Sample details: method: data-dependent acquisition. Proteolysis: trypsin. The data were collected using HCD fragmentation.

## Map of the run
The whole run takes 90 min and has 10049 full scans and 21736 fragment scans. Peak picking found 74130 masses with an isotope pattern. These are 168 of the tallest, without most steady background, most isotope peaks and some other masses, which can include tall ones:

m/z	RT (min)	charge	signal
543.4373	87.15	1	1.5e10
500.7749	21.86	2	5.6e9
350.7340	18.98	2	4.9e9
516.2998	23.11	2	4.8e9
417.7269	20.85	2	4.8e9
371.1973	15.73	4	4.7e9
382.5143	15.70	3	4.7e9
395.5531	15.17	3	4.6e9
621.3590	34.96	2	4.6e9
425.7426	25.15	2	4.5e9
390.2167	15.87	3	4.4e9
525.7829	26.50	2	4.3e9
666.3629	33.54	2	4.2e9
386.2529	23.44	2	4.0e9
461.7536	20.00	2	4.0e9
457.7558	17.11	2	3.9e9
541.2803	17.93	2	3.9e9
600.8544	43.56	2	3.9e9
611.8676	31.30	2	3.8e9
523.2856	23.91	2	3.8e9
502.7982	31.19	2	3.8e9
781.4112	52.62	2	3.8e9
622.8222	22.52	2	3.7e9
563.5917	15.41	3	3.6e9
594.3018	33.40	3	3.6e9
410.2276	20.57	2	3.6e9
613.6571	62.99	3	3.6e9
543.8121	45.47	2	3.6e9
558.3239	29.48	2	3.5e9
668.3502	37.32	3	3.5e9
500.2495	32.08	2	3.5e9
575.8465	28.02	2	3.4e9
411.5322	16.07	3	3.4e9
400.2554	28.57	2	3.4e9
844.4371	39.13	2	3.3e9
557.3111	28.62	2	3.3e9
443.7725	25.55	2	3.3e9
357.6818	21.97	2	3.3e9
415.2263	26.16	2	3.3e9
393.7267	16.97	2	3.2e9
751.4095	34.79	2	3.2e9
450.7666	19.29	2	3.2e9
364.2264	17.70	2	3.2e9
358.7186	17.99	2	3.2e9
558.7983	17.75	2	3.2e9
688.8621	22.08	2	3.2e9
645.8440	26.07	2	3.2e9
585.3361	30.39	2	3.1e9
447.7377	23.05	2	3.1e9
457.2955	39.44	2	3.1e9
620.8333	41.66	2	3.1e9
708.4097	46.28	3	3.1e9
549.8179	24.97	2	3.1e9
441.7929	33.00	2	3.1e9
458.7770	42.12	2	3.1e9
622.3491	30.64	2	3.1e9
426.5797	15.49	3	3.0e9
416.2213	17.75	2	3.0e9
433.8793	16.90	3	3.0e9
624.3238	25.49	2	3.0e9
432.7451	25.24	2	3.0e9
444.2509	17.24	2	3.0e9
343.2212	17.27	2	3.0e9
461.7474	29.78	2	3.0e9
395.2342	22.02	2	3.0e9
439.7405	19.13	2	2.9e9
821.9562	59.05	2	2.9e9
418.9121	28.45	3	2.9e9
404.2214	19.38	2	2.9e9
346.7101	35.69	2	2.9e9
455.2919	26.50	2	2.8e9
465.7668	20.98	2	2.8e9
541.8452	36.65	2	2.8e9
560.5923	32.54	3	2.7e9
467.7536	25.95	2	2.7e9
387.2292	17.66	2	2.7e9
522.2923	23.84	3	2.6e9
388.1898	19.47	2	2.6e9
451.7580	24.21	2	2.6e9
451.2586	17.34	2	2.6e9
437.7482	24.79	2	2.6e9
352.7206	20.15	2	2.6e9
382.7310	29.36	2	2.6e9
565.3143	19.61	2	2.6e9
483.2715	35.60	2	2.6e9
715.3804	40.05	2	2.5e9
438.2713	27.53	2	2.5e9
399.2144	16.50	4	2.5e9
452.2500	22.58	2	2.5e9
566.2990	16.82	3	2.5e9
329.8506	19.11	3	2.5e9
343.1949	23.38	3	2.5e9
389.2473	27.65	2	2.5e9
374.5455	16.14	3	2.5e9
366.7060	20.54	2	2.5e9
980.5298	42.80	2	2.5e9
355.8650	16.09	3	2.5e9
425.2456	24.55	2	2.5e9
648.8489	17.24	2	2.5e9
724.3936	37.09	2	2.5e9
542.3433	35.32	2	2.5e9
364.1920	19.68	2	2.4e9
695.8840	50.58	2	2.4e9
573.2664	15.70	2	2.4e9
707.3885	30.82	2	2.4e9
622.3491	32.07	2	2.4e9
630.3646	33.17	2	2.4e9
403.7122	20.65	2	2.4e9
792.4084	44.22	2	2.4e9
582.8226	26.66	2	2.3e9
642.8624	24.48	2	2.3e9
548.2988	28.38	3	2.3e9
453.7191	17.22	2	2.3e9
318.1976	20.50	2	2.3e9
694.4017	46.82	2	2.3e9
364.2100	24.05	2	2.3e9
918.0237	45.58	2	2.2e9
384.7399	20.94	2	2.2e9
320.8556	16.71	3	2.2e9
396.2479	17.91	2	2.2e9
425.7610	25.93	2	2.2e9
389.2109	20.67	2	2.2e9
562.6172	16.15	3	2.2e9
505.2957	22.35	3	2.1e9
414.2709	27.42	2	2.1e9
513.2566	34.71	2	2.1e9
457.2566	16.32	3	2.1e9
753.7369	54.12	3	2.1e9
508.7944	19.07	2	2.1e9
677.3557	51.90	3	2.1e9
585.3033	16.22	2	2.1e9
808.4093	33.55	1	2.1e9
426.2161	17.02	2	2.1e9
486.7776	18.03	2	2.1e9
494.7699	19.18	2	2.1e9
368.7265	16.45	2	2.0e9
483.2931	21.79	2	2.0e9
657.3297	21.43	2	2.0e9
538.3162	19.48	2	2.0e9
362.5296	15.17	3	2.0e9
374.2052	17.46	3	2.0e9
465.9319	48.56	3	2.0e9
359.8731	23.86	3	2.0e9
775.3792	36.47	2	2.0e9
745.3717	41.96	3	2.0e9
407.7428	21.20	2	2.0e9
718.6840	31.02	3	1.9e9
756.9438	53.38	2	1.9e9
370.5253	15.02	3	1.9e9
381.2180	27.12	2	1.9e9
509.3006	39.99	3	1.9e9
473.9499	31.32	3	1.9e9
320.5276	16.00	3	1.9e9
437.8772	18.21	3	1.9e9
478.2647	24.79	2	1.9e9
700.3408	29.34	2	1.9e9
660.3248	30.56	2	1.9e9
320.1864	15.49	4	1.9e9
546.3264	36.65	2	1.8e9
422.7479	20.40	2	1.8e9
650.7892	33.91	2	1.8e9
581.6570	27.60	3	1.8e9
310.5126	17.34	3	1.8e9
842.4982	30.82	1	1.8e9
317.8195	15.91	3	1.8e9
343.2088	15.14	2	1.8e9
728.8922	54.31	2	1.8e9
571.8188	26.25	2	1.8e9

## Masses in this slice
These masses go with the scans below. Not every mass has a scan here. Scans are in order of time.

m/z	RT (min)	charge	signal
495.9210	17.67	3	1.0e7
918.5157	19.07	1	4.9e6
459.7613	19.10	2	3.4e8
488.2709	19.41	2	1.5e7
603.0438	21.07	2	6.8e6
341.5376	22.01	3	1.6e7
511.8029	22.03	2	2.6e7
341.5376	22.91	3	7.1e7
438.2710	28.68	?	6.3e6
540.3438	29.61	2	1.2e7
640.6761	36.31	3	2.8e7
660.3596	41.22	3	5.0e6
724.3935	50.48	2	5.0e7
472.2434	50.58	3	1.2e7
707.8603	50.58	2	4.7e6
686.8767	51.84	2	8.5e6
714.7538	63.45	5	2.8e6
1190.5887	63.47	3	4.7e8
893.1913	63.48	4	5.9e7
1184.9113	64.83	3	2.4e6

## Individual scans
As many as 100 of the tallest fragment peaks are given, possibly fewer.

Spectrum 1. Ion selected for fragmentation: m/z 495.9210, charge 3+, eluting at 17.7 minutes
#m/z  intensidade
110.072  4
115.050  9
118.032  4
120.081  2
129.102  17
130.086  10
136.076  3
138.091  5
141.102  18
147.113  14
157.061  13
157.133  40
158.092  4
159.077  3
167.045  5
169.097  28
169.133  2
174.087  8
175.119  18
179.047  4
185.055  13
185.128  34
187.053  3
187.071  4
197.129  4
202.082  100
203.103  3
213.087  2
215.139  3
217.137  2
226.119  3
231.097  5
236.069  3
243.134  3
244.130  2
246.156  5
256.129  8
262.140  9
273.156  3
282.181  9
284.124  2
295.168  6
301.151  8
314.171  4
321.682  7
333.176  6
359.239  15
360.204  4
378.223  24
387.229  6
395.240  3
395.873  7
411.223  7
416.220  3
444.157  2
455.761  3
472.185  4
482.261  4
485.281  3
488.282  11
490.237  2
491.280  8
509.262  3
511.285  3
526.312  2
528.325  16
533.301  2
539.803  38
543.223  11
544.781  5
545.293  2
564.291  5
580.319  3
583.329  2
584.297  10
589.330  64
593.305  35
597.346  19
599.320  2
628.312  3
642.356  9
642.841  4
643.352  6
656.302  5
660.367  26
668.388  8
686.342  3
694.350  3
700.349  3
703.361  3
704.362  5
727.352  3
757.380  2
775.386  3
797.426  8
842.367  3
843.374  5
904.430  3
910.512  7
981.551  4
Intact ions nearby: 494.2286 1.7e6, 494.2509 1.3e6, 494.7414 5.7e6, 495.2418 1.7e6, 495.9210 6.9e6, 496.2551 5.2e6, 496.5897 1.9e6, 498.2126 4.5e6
What each peak is: 175.12: y_1 +R; 775.39: y_6; 904.43: y_7 +E; 509.26: y_8++ +L; 544.78: y_9++ +A; 593.31: y_10++ +P; 395.87: y_10+++; 642.84: y_11++ +V; 202.08: b_2 +SN; 301.15: b_3 +V; 158.09: y_1-NH3; 526.31: y_4-H2O; 584.30: y_10-H2O++; 185.06: b_2-NH3; 284.12: b_3-NH3; 174.09: a_2; 273.16: a_3; 282.18: int(PAL); 314.17: int(ALE); 411.22: int(PALE); 482.26: int(PALEA)
Peptide: SNVPALEAC[Carbamidomethyl]P[Oxidation]QKR (confidence 70%)

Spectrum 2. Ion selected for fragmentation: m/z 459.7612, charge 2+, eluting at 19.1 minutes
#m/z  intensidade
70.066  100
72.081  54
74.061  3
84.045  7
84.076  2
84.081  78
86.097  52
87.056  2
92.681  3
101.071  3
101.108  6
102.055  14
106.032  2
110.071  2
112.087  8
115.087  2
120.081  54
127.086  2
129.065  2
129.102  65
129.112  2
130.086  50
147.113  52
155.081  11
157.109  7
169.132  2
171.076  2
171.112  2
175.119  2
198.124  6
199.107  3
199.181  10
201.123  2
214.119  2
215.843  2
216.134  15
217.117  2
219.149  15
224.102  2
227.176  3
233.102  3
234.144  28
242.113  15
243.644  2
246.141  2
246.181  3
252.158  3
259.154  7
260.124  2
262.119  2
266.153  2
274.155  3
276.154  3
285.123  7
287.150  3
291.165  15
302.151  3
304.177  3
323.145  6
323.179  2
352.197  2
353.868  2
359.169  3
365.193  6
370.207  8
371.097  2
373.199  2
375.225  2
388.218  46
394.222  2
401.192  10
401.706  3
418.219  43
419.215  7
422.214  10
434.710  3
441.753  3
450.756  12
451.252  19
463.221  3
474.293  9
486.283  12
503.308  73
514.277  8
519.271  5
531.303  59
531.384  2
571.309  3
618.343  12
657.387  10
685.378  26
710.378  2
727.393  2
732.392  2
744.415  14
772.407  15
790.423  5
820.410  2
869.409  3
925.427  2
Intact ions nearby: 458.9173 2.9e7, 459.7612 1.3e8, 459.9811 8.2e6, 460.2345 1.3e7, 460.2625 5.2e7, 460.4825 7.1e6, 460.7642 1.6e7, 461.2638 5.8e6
What each peak is: 147.11: y_1 +K; 234.14: y_2 +S; 291.17: y_3 +G; 388.22: y_4 +P; 304.18: b_2 +RF; 418.22: b_3 +N; 531.30: b_4 +I; 266.15: b_4++; 685.38: b_6 +PG; 772.41: b_7 +S; 129.10: y_1-H2O; 130.09: y_1-NH3; 216.13: y_2-H2O; 217.12: y_2-NH3; 370.21: y_4-H2O; 373.20: y_7-NH3++; 287.15: b_2-NH3; 401.19: b_3-NH3; 514.28: b_4-NH3; 129.11: a_1; 503.31: a_4; 744.42: a_7; 450.76: p-H2O++; 451.25: p-NH3++; 127.09: int(PG-CO); 155.08: int(PG); 224.10: int(PGS-H2O); 242.11: int(PGS); 262.12: int(FN); 70.07: Imm-P; 84.08: Imm-K-NH3; 86.10: Imm-L/I; 87.06: Imm-N; 101.11: Imm-K; 112.09: Imm-R-NH3; 120.08: Imm-F
Peptide: RFNIPGSK (confidence 99%)

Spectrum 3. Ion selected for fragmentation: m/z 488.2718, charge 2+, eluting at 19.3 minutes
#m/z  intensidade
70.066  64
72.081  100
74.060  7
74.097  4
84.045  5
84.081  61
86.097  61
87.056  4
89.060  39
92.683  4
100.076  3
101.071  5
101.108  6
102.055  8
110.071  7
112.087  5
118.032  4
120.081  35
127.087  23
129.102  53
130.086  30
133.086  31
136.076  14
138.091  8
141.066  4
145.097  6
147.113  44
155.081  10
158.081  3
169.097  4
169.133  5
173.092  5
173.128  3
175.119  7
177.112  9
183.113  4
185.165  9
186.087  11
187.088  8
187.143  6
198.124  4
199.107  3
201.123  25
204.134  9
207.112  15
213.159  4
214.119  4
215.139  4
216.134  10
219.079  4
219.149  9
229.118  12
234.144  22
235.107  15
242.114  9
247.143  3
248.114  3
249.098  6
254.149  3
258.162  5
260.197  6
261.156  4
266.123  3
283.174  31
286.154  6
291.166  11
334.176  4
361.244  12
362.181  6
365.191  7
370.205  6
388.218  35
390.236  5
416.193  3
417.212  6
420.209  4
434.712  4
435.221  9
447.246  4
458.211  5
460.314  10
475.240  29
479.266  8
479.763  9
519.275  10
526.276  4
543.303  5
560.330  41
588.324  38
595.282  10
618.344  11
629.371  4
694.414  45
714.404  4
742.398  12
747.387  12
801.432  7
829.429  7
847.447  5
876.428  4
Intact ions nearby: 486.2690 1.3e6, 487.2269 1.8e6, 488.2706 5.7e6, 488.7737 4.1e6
Relative to scan 2, this peptide measures about 57.02 Da heavier. Recurring here: that scan's y_1, y_2, y_3 and y_4. Shifted by that mass: that scan's b_3 to 475.24, b_4 to 588.32, b_6 to 742.40, b_7 to 829.43.
What each peak is: 147.11: y_1 +K; 234.14: y_2 +S; 291.17: y_3 +G; 388.22: y_4 +P; 475.24: b_3 +[Carbamidomethyl]-RFN; 588.32: b_4 +I; 742.40: b_6 +PG; 829.43: b_7 +S; 129.10: y_1-H2O; 130.09: y_1-NH3; 216.13: y_2-H2O; 370.21: y_4-H2O; 458.21: b_3-NH3; 286.15: b_4-NH3++; 447.25: a_3; 560.33: a_4; 714.40: a_6; 801.43: a_7; 479.27: p-H2O++; 479.76: p-NH3++; 242.11: int(PGS); 70.07: Imm-P; 84.08: Imm-K-NH3; 86.10: Imm-L/I; 87.06: Imm-N; 101.11: Imm-K; 112.09: Imm-R-NH3; 120.08: Imm-F
Peptide: [Carbamidomethyl]-RFNIPGSK (confidence 65%)

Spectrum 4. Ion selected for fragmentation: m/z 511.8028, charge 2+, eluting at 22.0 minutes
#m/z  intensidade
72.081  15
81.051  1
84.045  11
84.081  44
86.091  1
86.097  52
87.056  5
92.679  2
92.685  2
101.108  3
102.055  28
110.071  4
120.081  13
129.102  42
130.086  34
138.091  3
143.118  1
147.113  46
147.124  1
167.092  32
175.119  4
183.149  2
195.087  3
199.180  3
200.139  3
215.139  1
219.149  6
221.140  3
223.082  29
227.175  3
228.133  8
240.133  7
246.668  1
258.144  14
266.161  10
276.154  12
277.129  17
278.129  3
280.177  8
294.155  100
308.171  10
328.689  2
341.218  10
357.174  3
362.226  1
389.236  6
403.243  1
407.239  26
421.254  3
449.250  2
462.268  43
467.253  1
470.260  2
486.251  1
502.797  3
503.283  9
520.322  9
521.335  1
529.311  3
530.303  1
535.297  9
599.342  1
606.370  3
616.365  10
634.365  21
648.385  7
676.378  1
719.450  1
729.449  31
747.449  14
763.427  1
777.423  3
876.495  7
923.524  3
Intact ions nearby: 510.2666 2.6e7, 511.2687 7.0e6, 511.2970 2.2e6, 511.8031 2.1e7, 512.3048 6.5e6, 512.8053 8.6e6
What each peak is: 147.11: y_1 +K; 276.15: y_2 +E; 389.24: y_3 +L; 503.28: y_4 +N; 616.37: y_5 +I; 729.45: y_6 +I; 923.52: y_7 +H[Carbamidomethyl]; 462.27: y_7++; 294.16: b_2 +VH[Carbamidomethyl]; 407.24: b_3 +I; 520.32: b_4 +I; 634.37: b_5 +N; 747.45: b_6 +L; 876.50: b_7 +E; 129.10: y_1-H2O; 130.09: y_1-NH3; 258.14: y_2-H2O; 486.25: y_4-NH3; 599.34: y_5-NH3; 266.16: a_2; 606.37: a_5; 719.45: a_6; 502.80: p-H2O++; 199.18: int(II-CO); 200.14: int(IN-CO); 227.18: int(II); 228.13: int(IN); 280.18: int(H[Carbamidomethyl]I-CO); 308.17: int(H[Carbamidomethyl]I); 341.22: int(IIN); 357.17: int(NLE); 421.25: int(H[Carbamidomethyl]II); 470.26: int(INLE); 535.30: int(H[Carbamidomethyl]IIN); 72.08: Imm-V; 84.05: Imm-E-H2O; 84.08: Imm-K-NH3; 86.10: Imm-L/I; 87.06: Imm-N; 101.11: Imm-K; 102.06: Imm-E; 110.07: Imm-H
Peptide: VH[Carbamidomethyl]IINLEK (confidence 90%)

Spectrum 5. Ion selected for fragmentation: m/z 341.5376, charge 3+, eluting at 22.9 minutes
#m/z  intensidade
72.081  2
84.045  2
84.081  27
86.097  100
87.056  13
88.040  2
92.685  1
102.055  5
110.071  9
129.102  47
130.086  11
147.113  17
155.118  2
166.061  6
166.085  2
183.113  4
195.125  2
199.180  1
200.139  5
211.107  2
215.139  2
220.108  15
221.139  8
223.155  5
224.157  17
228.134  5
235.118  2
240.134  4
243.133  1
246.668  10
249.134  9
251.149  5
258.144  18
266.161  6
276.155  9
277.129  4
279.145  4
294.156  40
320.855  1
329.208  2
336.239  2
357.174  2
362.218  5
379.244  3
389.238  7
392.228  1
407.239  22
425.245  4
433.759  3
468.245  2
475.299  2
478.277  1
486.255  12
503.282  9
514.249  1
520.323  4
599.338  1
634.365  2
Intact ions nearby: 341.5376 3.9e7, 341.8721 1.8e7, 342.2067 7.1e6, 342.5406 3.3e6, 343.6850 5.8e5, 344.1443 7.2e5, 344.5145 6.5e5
Same neutral mass as scan 4, at another charge. A modification may sit on another residue here, which would move the fragments between the two sites. Recurring here: scan 4's b_2, b_3, b_4, b_5, y_1, y_2, y_3 and y_4.
What each peak is: 147.11: y_1 +K; 276.16: y_2 +E; 389.24: y_3 +L; 195.13: y_3++; 503.28: y_4 +N; 433.76: y_7++ +HII; 294.16: b_2 +[Carbamidomethyl]-VH; 407.24: b_3 +I; 520.32: b_4 +I; 634.37: b_5 +N; 130.09: y_1-NH3; 258.14: y_2-H2O; 486.26: y_4-NH3; 599.34: y_5-NH3; 425.25: y_7-NH3++; 129.10: a_1; 266.16: a_2; 379.24: a_3; 200.14: int(IN-CO); 215.14: int(LE-CO); 223.16: int(HI-CO); 228.13: int(IN); 243.13: int(LE); 251.15: int(HI); 357.17: int(NLE); 478.28: int(HIIN); 72.08: Imm-V; 84.05: Imm-E-H2O; 84.08: Imm-K-NH3; 86.10: Imm-L/I; 87.06: Imm-N; 102.06: Imm-E; 110.07: Imm-H
Peptide: [Carbamidomethyl]-VHIINLEK (confidence 80%) / VH[Carbamidomethyl]IINLEK (confidence 5%)
Too few site-determining ions to place the modification firmly.

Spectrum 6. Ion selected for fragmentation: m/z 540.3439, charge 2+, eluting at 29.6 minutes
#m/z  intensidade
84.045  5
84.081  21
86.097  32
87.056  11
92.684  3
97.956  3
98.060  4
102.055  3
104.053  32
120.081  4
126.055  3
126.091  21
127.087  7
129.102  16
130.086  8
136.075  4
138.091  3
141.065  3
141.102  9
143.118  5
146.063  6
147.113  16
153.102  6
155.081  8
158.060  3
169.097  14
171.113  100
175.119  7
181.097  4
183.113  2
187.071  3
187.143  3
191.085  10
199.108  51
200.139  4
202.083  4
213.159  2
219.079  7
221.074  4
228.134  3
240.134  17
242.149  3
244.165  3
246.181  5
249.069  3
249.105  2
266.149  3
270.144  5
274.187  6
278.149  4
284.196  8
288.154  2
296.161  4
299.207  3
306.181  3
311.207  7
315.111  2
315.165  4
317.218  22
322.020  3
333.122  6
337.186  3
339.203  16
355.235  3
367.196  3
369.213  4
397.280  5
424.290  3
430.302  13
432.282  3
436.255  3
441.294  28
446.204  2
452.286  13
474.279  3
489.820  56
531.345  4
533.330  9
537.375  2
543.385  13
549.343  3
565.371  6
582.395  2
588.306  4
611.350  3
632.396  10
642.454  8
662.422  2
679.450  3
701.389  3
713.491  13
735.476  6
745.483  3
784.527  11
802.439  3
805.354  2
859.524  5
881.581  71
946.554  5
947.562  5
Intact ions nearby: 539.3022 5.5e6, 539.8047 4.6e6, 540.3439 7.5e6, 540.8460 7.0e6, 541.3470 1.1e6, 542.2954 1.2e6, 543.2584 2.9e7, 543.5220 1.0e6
What each peak is: 147.11: y_1 +K; 317.22: y_2 +K[Acetyl]; 430.30: y_3 +L; 543.39: y_4 +L; 642.45: y_5 +V; 713.49: y_6 +A; 784.53: y_7 +A; 881.58: y_8 +P; 441.29: y_8++; 489.82: y_9++ +P; 199.11: b_2 +TP; 296.16: b_3 +P; 367.20: b_4 +A; 129.10: y_1-H2O; 130.09: y_1-NH3; 299.21: y_2-H2O; 181.10: b_2-H2O; 278.15: b_3-H2O; 171.11: a_2; 339.20: a_4; 141.10: int(PA-CO); 169.10: int(PA); 213.16: int(VL); 240.13: int(PAA); 242.15: int(AAV); 266.15: int(PPA); 284.20: int(LK[Acetyl]); 337.19: int(PPAA); 355.24: int(AAVL); 397.28: int(LLK[Acetyl]); 436.26: int(PPAAV); 452.29: int(PAAVL); 549.34: int(PPAAVL); 565.37: int(PAAVLL); 84.08: Imm-K-NH3; 86.10: Imm-L/I; 126.09: Imm-K(ac)-NH3; 143.12: Imm-K(ac)
Peptide: TPPAAVLLK[Acetyl]K (confidence 90%)

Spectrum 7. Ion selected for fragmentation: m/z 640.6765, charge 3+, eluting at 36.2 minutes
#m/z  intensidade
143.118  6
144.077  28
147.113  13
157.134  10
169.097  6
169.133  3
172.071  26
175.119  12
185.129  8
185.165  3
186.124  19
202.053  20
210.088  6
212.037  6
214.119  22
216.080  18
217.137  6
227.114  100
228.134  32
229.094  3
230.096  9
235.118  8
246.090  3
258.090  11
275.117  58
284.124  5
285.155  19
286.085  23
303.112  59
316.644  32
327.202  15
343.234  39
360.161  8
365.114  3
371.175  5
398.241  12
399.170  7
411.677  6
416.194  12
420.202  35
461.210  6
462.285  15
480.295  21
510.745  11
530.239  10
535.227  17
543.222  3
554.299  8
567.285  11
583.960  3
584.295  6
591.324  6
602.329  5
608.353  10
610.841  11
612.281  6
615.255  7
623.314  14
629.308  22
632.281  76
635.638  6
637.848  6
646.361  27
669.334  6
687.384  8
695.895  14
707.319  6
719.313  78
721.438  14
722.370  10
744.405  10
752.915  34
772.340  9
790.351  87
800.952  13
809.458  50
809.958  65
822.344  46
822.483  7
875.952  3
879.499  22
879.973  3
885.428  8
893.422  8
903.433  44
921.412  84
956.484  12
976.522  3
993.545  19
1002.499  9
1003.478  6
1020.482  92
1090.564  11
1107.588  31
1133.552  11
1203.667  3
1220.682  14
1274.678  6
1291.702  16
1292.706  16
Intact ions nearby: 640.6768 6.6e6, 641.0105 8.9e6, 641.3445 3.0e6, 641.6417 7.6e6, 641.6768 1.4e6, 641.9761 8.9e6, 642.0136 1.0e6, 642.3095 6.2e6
What each peak is: 147.11: y_1 +K; 343.23: y_3 +PV; 480.30: y_4 +H; 608.35: y_5 +Q; 721.44: y_6 +L; 822.48: y_7 +T; 879.50: y_8 +G; 993.55: y_9 +N; 1107.59: y_10 +N; 554.30: y_10++; 1220.68: y_11 +L; 610.84: y_11++; 1291.70: y_12 +A; 646.36: y_12++; 695.90: y_13++ +V; 752.92: y_14++ +N; 809.46: y_15++ +I; 172.07: b_1 +[Carbamidomethyl]-N; 303.11: b_2 +M; 416.19: b_3 +I; 530.24: b_4 +N; 629.31: b_5 +V; 462.29: y_4-H2O; 591.32: y_5-NH3; 976.52: y_9-NH3; 1090.56: y_10-NH3; 602.33: y_11-NH3++; 1274.68: y_12-NH3; 637.85: y_12-NH3++; 687.38: y_13-NH3++; 744.41: y_14-NH3++; 800.95: y_15-NH3++; 286.09: b_2-NH3; 399.17: b_3-NH3; 612.28: b_5-NH3; 144.08: a_1; 275.12: a_2; 285.16: int(NVA); 327.20: int(INV); 398.24: int(INVA); 809.96: y_15++ M+1; 1292.71: y_12 M+1
Peptide: [Carbamidomethyl]-NMINVALNNGTLQHPVK (confidence 55%) / NM[Carbamidomethyl]INVALNNGTLQHPVK (confidence 25%)
Too few site-determining ions to place the modification firmly.

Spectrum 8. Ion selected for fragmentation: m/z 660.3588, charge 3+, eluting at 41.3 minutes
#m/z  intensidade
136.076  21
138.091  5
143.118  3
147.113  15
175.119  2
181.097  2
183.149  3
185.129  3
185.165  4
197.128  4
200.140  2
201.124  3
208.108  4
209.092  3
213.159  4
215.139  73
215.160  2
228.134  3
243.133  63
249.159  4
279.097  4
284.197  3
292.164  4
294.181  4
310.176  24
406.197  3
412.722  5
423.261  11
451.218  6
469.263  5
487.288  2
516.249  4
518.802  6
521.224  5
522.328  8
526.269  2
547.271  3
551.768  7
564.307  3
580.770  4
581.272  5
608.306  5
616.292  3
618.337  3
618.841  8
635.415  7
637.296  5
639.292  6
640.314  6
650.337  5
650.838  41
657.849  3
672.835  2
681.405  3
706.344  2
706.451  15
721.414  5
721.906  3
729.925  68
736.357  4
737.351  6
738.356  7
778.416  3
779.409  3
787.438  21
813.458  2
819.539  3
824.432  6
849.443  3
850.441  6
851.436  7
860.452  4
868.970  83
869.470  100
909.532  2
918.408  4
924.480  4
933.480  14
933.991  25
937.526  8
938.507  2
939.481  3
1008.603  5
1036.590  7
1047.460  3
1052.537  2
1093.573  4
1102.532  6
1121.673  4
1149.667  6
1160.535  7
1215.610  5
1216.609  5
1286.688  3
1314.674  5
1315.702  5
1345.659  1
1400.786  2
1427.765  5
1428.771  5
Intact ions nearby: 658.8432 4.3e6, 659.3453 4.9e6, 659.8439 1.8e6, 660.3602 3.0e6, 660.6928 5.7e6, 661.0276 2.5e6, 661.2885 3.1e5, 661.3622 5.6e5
What each peak is: 147.11: y_1 +K; 310.18: y_2 +Y; 423.26: y_3 +L; 522.33: y_4 +V; 635.42: y_5 +L; 706.45: y_6 +A; 819.54: y_7 +I; 681.41: y_12++; 729.93: y_13++ +P; 787.44: y_14++ +D; 868.97: y_15++ +Y; 243.13: b_2 +LE; 406.20: b_3 +Y; 521.22: b_4 +D; 1160.54: b_10; 580.77: b_10++; 672.84: b_12++ +IA; 292.16: y_2-H2O; 721.41: y_13-NH3++; 860.45: y_15-NH3++; 924.48: y_16-H2O++; 215.14: a_2; 185.13: int(IA); 185.17: int(LV-CO); 200.14: int(NI-CO); 213.16: int(LV); 228.13: int(NI); 279.10: int(YD); 284.20: int(ALV); 640.31: int(PNRSAN); 136.08: Imm-Y; 581.27: b_10++ M+1; 869.47: y_15++ M+1
Peptide: LEYDPNRSANIALVLYK (confidence 99%)

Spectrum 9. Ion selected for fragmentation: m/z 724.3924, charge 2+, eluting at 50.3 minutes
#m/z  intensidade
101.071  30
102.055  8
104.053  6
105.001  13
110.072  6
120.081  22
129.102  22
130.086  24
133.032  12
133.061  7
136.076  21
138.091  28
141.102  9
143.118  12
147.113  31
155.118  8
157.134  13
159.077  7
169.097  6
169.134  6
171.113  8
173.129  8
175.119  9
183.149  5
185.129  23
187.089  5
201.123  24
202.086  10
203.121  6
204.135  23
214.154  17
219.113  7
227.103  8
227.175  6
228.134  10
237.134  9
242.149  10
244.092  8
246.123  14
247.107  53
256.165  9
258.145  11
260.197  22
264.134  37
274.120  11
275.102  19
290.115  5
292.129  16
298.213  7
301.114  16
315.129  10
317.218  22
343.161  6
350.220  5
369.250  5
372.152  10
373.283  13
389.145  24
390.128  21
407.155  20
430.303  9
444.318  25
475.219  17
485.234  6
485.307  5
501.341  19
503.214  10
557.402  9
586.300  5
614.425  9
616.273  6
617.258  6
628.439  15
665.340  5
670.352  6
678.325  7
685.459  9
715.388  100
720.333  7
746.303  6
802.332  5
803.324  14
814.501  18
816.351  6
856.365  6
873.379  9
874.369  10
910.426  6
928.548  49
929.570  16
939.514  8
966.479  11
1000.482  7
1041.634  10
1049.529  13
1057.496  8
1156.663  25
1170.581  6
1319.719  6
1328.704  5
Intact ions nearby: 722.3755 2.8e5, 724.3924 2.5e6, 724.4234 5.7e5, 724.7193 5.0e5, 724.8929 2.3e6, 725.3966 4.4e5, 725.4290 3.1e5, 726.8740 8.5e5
What each peak is: 147.11: y_1 +K; 260.20: y_2 +L; 373.28: y_3 +L; 444.32: y_4 +A; 557.40: y_5 +I; 628.44: y_6 +A; 814.50: y_7 +E[Carbamidomethyl]; 928.55: y_8 +N; 1041.63: y_9 +I; 1156.66: y_10 +D; 1319.72: y_11 +Y; 292.13: b_2 +QY; 407.16: b_3 +D; 129.10: y_1-H2O; 130.09: y_1-NH3; 274.12: b_2-H2O; 275.10: b_2-NH3; 389.15: b_3-H2O; 390.13: b_3-NH3; 503.21: b_4-NH3; 616.27: b_5-H2O; 617.26: b_5-NH3; 802.33: b_6-H2O; 803.32: b_6-NH3; 873.38: b_7-H2O; 1057.50: b_9-H2O; 1170.58: b_10-H2O; 101.07: a_1; 264.13: a_2; 715.39: p-H2O++; 157.13: int(AI-CO); 185.13: int(AI); 227.18: int(LL); 228.13: int(IN); 256.17: int(AIA); 298.21: int(IAL); 301.11: int(NE[Carbamidomethyl]); 343.16: int(DIN); 369.25: int(AIAL); 372.15: int(NE[Carbamidomethyl]A); 485.23: int(INE[Carbamidomethyl]A); 136.08: Imm-Y
Peptide: QYDINE[Carbamidomethyl]AIALLK (confidence 75%)

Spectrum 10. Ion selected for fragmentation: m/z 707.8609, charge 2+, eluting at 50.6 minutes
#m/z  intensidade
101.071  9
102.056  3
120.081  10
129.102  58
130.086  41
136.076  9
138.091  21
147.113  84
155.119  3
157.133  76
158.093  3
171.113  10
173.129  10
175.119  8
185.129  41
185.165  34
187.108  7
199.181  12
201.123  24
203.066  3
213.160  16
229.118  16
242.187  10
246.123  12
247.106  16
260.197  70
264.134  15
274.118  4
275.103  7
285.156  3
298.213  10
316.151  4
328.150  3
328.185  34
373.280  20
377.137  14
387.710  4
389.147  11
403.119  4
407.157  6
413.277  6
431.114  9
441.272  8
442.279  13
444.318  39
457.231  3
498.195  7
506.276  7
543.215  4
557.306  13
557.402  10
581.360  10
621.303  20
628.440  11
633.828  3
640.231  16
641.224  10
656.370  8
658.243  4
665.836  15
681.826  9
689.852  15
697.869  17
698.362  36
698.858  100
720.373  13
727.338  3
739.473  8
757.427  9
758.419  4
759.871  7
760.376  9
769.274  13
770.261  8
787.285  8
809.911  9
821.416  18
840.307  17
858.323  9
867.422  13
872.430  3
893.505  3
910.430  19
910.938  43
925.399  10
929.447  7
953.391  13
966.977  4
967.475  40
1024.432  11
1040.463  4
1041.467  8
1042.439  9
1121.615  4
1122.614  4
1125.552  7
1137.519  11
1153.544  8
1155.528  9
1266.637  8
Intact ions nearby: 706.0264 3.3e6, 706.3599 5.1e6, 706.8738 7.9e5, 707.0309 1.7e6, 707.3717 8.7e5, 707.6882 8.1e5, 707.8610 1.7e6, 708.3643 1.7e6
What each peak is: 147.11: y_1 +K; 260.20: y_2 +L; 373.28: y_3 +L; 444.32: y_4 +A; 557.40: y_5 +I; 628.44: y_6 +A; 431.11: b_3 +QYD[Cation:Al]; 658.24: b_5 +IN; 787.29: b_6 +E; 858.32: b_7 +A; 1042.44: b_9 +IA; 1155.53: b_10 +L; 129.10: y_1-H2O; 130.09: y_1-NH3; 242.19: y_2-H2O; 739.47: y_7-H2O; 274.12: b_2-H2O; 275.10: b_2-NH3; 640.23: b_5-H2O; 769.27: b_6-H2O; 770.26: b_6-NH3; 840.31: b_7-H2O; 953.39: b_8-H2O; 1024.43: b_9-H2O; 1137.52: b_10-H2O; 101.07: a_1; 264.13: a_2; 403.12: a_3; 698.86: p-H2O++; 298.21: int(IAL); 102.06: Imm-E; 136.08: Imm-Y
Peptide: QYDINEAIALLK with an aluminium ion in place of three protons (+23.958 Da); the site is not settled (confidence 90%)

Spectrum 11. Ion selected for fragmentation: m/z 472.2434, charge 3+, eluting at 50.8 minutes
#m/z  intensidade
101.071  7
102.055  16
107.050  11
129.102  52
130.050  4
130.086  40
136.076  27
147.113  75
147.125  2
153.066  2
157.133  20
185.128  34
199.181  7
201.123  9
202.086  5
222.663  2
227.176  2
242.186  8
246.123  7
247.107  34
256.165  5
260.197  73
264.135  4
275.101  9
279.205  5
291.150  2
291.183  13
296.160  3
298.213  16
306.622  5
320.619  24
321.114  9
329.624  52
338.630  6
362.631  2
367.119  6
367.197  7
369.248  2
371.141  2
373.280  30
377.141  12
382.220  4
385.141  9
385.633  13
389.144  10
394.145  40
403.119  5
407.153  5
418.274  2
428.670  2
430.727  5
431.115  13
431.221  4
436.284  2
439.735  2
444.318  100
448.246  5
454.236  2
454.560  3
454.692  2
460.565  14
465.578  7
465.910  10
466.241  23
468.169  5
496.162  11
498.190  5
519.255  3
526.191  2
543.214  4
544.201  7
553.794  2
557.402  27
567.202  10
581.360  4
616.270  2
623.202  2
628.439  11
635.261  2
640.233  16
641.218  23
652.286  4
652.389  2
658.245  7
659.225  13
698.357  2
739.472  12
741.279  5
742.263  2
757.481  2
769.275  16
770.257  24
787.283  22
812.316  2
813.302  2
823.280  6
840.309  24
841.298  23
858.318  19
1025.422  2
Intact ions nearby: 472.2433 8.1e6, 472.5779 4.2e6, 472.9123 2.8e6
Same neutral mass as scan 10, in a different charge state and at about the same time. The peaks in common include scan 10's b_6, b_7, y_1, y_2, y_3, y_4, y_5 and y_6.
What each peak is: 147.11: y_1 +K; 260.20: y_2 +L; 373.28: y_3 +L; 444.32: y_4 +A; 222.66: y_4++; 557.40: y_5 +I; 279.21: y_5++; 628.44: y_6 +A; 757.48: y_7 +E; 431.12: b_3 +QYD[Cation:Al]; 544.20: b_4 +I; 658.25: b_5 +N; 787.28: b_6 +E; 858.32: b_7 +A; 129.10: y_1-H2O; 130.09: y_1-NH3; 242.19: y_2-H2O; 739.47: y_7-H2O; 275.10: b_2-NH3; 526.19: b_4-H2O; 640.23: b_5-H2O; 641.22: b_5-NH3; 769.28: b_6-H2O; 770.26: b_6-NH3; 840.31: b_7-H2O; 841.30: b_7-NH3; 1025.42: b_9-NH3; 101.07: a_1; 264.14: a_2; 403.12: a_3; 466.24: p-H2O+++; 157.13: int(AI-CO); 185.13: int(AI); 199.18: int(LL-CO); 227.18: int(LL); 256.17: int(AIA); 298.21: int(IAL); 367.12: int(D[Cation:Al]IN); 369.25: int(AIAL); 496.16: int(D[Cation:Al]INE); 102.06: Imm-E; 136.08: Imm-Y
Peptide: QYDINEAIALLK + an aluminium ion in place of three protons (+23.958 Da) (site open) (confidence 90%)

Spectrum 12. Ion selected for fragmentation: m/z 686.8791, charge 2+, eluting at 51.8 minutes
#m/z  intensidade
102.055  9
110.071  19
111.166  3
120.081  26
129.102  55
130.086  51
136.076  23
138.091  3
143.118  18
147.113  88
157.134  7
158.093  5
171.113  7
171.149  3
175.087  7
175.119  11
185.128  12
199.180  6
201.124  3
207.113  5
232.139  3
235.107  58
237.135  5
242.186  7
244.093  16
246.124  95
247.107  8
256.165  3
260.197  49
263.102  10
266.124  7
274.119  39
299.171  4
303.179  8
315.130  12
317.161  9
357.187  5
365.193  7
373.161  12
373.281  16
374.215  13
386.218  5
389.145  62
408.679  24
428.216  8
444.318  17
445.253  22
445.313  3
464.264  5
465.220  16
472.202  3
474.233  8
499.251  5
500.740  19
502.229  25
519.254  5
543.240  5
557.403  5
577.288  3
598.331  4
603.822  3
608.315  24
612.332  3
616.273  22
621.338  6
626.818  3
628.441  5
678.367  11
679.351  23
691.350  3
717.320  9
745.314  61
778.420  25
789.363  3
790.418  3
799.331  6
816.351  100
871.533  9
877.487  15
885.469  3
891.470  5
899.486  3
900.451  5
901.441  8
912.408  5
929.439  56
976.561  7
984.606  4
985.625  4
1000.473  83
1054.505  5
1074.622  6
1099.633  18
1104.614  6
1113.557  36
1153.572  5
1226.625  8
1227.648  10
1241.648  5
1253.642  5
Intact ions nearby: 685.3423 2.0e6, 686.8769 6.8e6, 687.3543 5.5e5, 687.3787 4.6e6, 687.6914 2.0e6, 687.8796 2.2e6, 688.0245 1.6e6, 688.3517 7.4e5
What each peak is: none made
Peptide: not identified

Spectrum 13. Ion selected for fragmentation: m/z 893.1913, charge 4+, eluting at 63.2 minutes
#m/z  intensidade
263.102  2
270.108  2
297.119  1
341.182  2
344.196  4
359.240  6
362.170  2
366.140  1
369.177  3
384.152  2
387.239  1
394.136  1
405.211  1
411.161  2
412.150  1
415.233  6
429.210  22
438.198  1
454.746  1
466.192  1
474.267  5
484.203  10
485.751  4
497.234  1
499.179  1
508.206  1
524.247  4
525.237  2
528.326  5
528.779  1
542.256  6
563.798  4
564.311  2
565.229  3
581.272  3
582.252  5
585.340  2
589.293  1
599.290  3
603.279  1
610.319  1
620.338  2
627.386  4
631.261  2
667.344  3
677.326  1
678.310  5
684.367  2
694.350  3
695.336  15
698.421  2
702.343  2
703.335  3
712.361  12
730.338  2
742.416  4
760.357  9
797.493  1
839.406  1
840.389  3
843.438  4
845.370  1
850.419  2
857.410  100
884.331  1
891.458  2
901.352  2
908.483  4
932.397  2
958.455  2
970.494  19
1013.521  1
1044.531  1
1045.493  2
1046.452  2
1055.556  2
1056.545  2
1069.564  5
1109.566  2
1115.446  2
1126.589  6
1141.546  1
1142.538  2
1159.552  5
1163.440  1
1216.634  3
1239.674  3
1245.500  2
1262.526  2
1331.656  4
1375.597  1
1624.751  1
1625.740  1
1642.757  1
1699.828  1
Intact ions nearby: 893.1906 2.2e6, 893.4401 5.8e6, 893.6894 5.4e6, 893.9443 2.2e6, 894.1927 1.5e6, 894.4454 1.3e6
What each peak is: 359.24: y_3 +AIR; 474.27: y_4 +D; 589.29: y_5 +D; 703.34: y_6 +N; 760.36: y_7 +G; 857.41: y_8 +P; 429.21: y_8++; 970.49: y_9 +I; 485.75: y_9++; 1069.56: y_10 +V; 1216.63: y_11 +F; 1331.66: y_12 +D; 1699.83: y_16; 850.42: y_16++; 542.26: b_5; 712.36: b_7 +GI; 908.48: b_9 +PV; 1055.56: b_10 +F; 1126.59: b_11 +A; 1239.67: b_12 +I; 839.41: y_8-H2O; 840.39: y_8-NH3; 297.12: b_3-H2O; 411.16: b_4-H2O; 412.15: b_4-NH3; 524.25: b_5-H2O; 581.27: b_6-H2O; 582.25: b_6-NH3; 694.35: b_7-H2O; 695.34: b_7-NH3; 891.46: b_9-NH3; 1109.57: b_11-NH3; 684.37: a_7; 263.10: int(DF); 270.11: int(PDG); 344.20: int(PVF); 362.17: int(VDF); 369.18: int(PDGV); 384.15: int(PGND); 415.23: int(PVFA); 484.20: int(PDGVD); 499.18: int(PGNDD); 627.39: int(PVFAIV)
Peptide: EANNLGIPVFAIVDTNSDPDGVDFVIPGNDDAIR (confidence 99%)

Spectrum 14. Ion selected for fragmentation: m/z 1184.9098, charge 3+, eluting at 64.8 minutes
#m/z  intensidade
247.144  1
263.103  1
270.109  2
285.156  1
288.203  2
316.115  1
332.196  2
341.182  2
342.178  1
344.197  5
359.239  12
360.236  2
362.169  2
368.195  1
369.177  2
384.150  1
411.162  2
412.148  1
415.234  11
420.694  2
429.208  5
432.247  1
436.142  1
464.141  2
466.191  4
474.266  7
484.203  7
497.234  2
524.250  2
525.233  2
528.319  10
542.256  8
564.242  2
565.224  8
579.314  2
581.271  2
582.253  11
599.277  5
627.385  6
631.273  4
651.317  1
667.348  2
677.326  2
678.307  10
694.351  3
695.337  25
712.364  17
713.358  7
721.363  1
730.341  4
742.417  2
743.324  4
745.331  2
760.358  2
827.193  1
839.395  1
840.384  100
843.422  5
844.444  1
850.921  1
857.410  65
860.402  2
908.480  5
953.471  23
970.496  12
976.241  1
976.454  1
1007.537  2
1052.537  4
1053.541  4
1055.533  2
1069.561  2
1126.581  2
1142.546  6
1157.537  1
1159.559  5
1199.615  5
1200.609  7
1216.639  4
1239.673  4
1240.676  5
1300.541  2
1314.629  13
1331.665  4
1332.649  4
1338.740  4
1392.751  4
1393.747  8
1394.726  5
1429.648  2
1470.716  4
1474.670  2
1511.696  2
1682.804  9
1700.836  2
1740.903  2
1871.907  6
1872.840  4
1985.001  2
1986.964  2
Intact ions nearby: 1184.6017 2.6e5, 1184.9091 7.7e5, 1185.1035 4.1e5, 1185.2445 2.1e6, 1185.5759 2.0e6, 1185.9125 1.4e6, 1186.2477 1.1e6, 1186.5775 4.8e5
What each peak is: none made
Peptide: no confident match

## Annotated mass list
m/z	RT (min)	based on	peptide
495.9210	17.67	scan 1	SNVPALEAC[Carbamidomethyl]P[Oxidation]QKR (uncertain)
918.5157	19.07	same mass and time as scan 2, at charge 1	RFNIPGSK
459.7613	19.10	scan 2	RFNIPGSK
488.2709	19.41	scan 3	[Carbamidomethyl]-RFNIPGSK (uncertain)
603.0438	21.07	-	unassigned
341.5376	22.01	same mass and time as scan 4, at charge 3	VH[Carbamidomethyl]IINLEK
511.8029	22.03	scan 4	VH[Carbamidomethyl]IINLEK
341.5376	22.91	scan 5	[Carbamidomethyl]-VHIINLEK (site uncertain)
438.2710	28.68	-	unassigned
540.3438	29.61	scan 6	TPPAAVLLK[Acetyl]K
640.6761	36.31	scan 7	[Carbamidomethyl]-NMINVALNNGTLQHPVK (uncertain)
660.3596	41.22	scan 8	LEYDPNRSANIALVLYK
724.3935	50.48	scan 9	QYDINE[Carbamidomethyl]AIALLK (uncertain)
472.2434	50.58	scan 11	QYDINEAIALLK with an aluminium ion in place of three protons (+23.958 Da) (unlocalised)
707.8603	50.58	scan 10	QYDINEAIALLK with an aluminium ion in place of three protons (+23.958 Da); the site is not settled
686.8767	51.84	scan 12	unassigned
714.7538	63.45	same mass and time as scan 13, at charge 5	EANNLGIPVFAIVDTNSDPDGVDFVIPGNDDAIR
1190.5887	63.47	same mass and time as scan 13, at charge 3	EANNLGIPVFAIVDTNSDPDGVDFVIPGNDDAIR
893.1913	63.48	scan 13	EANNLGIPVFAIVDTNSDPDGVDFVIPGNDDAIR
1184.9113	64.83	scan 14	unassigned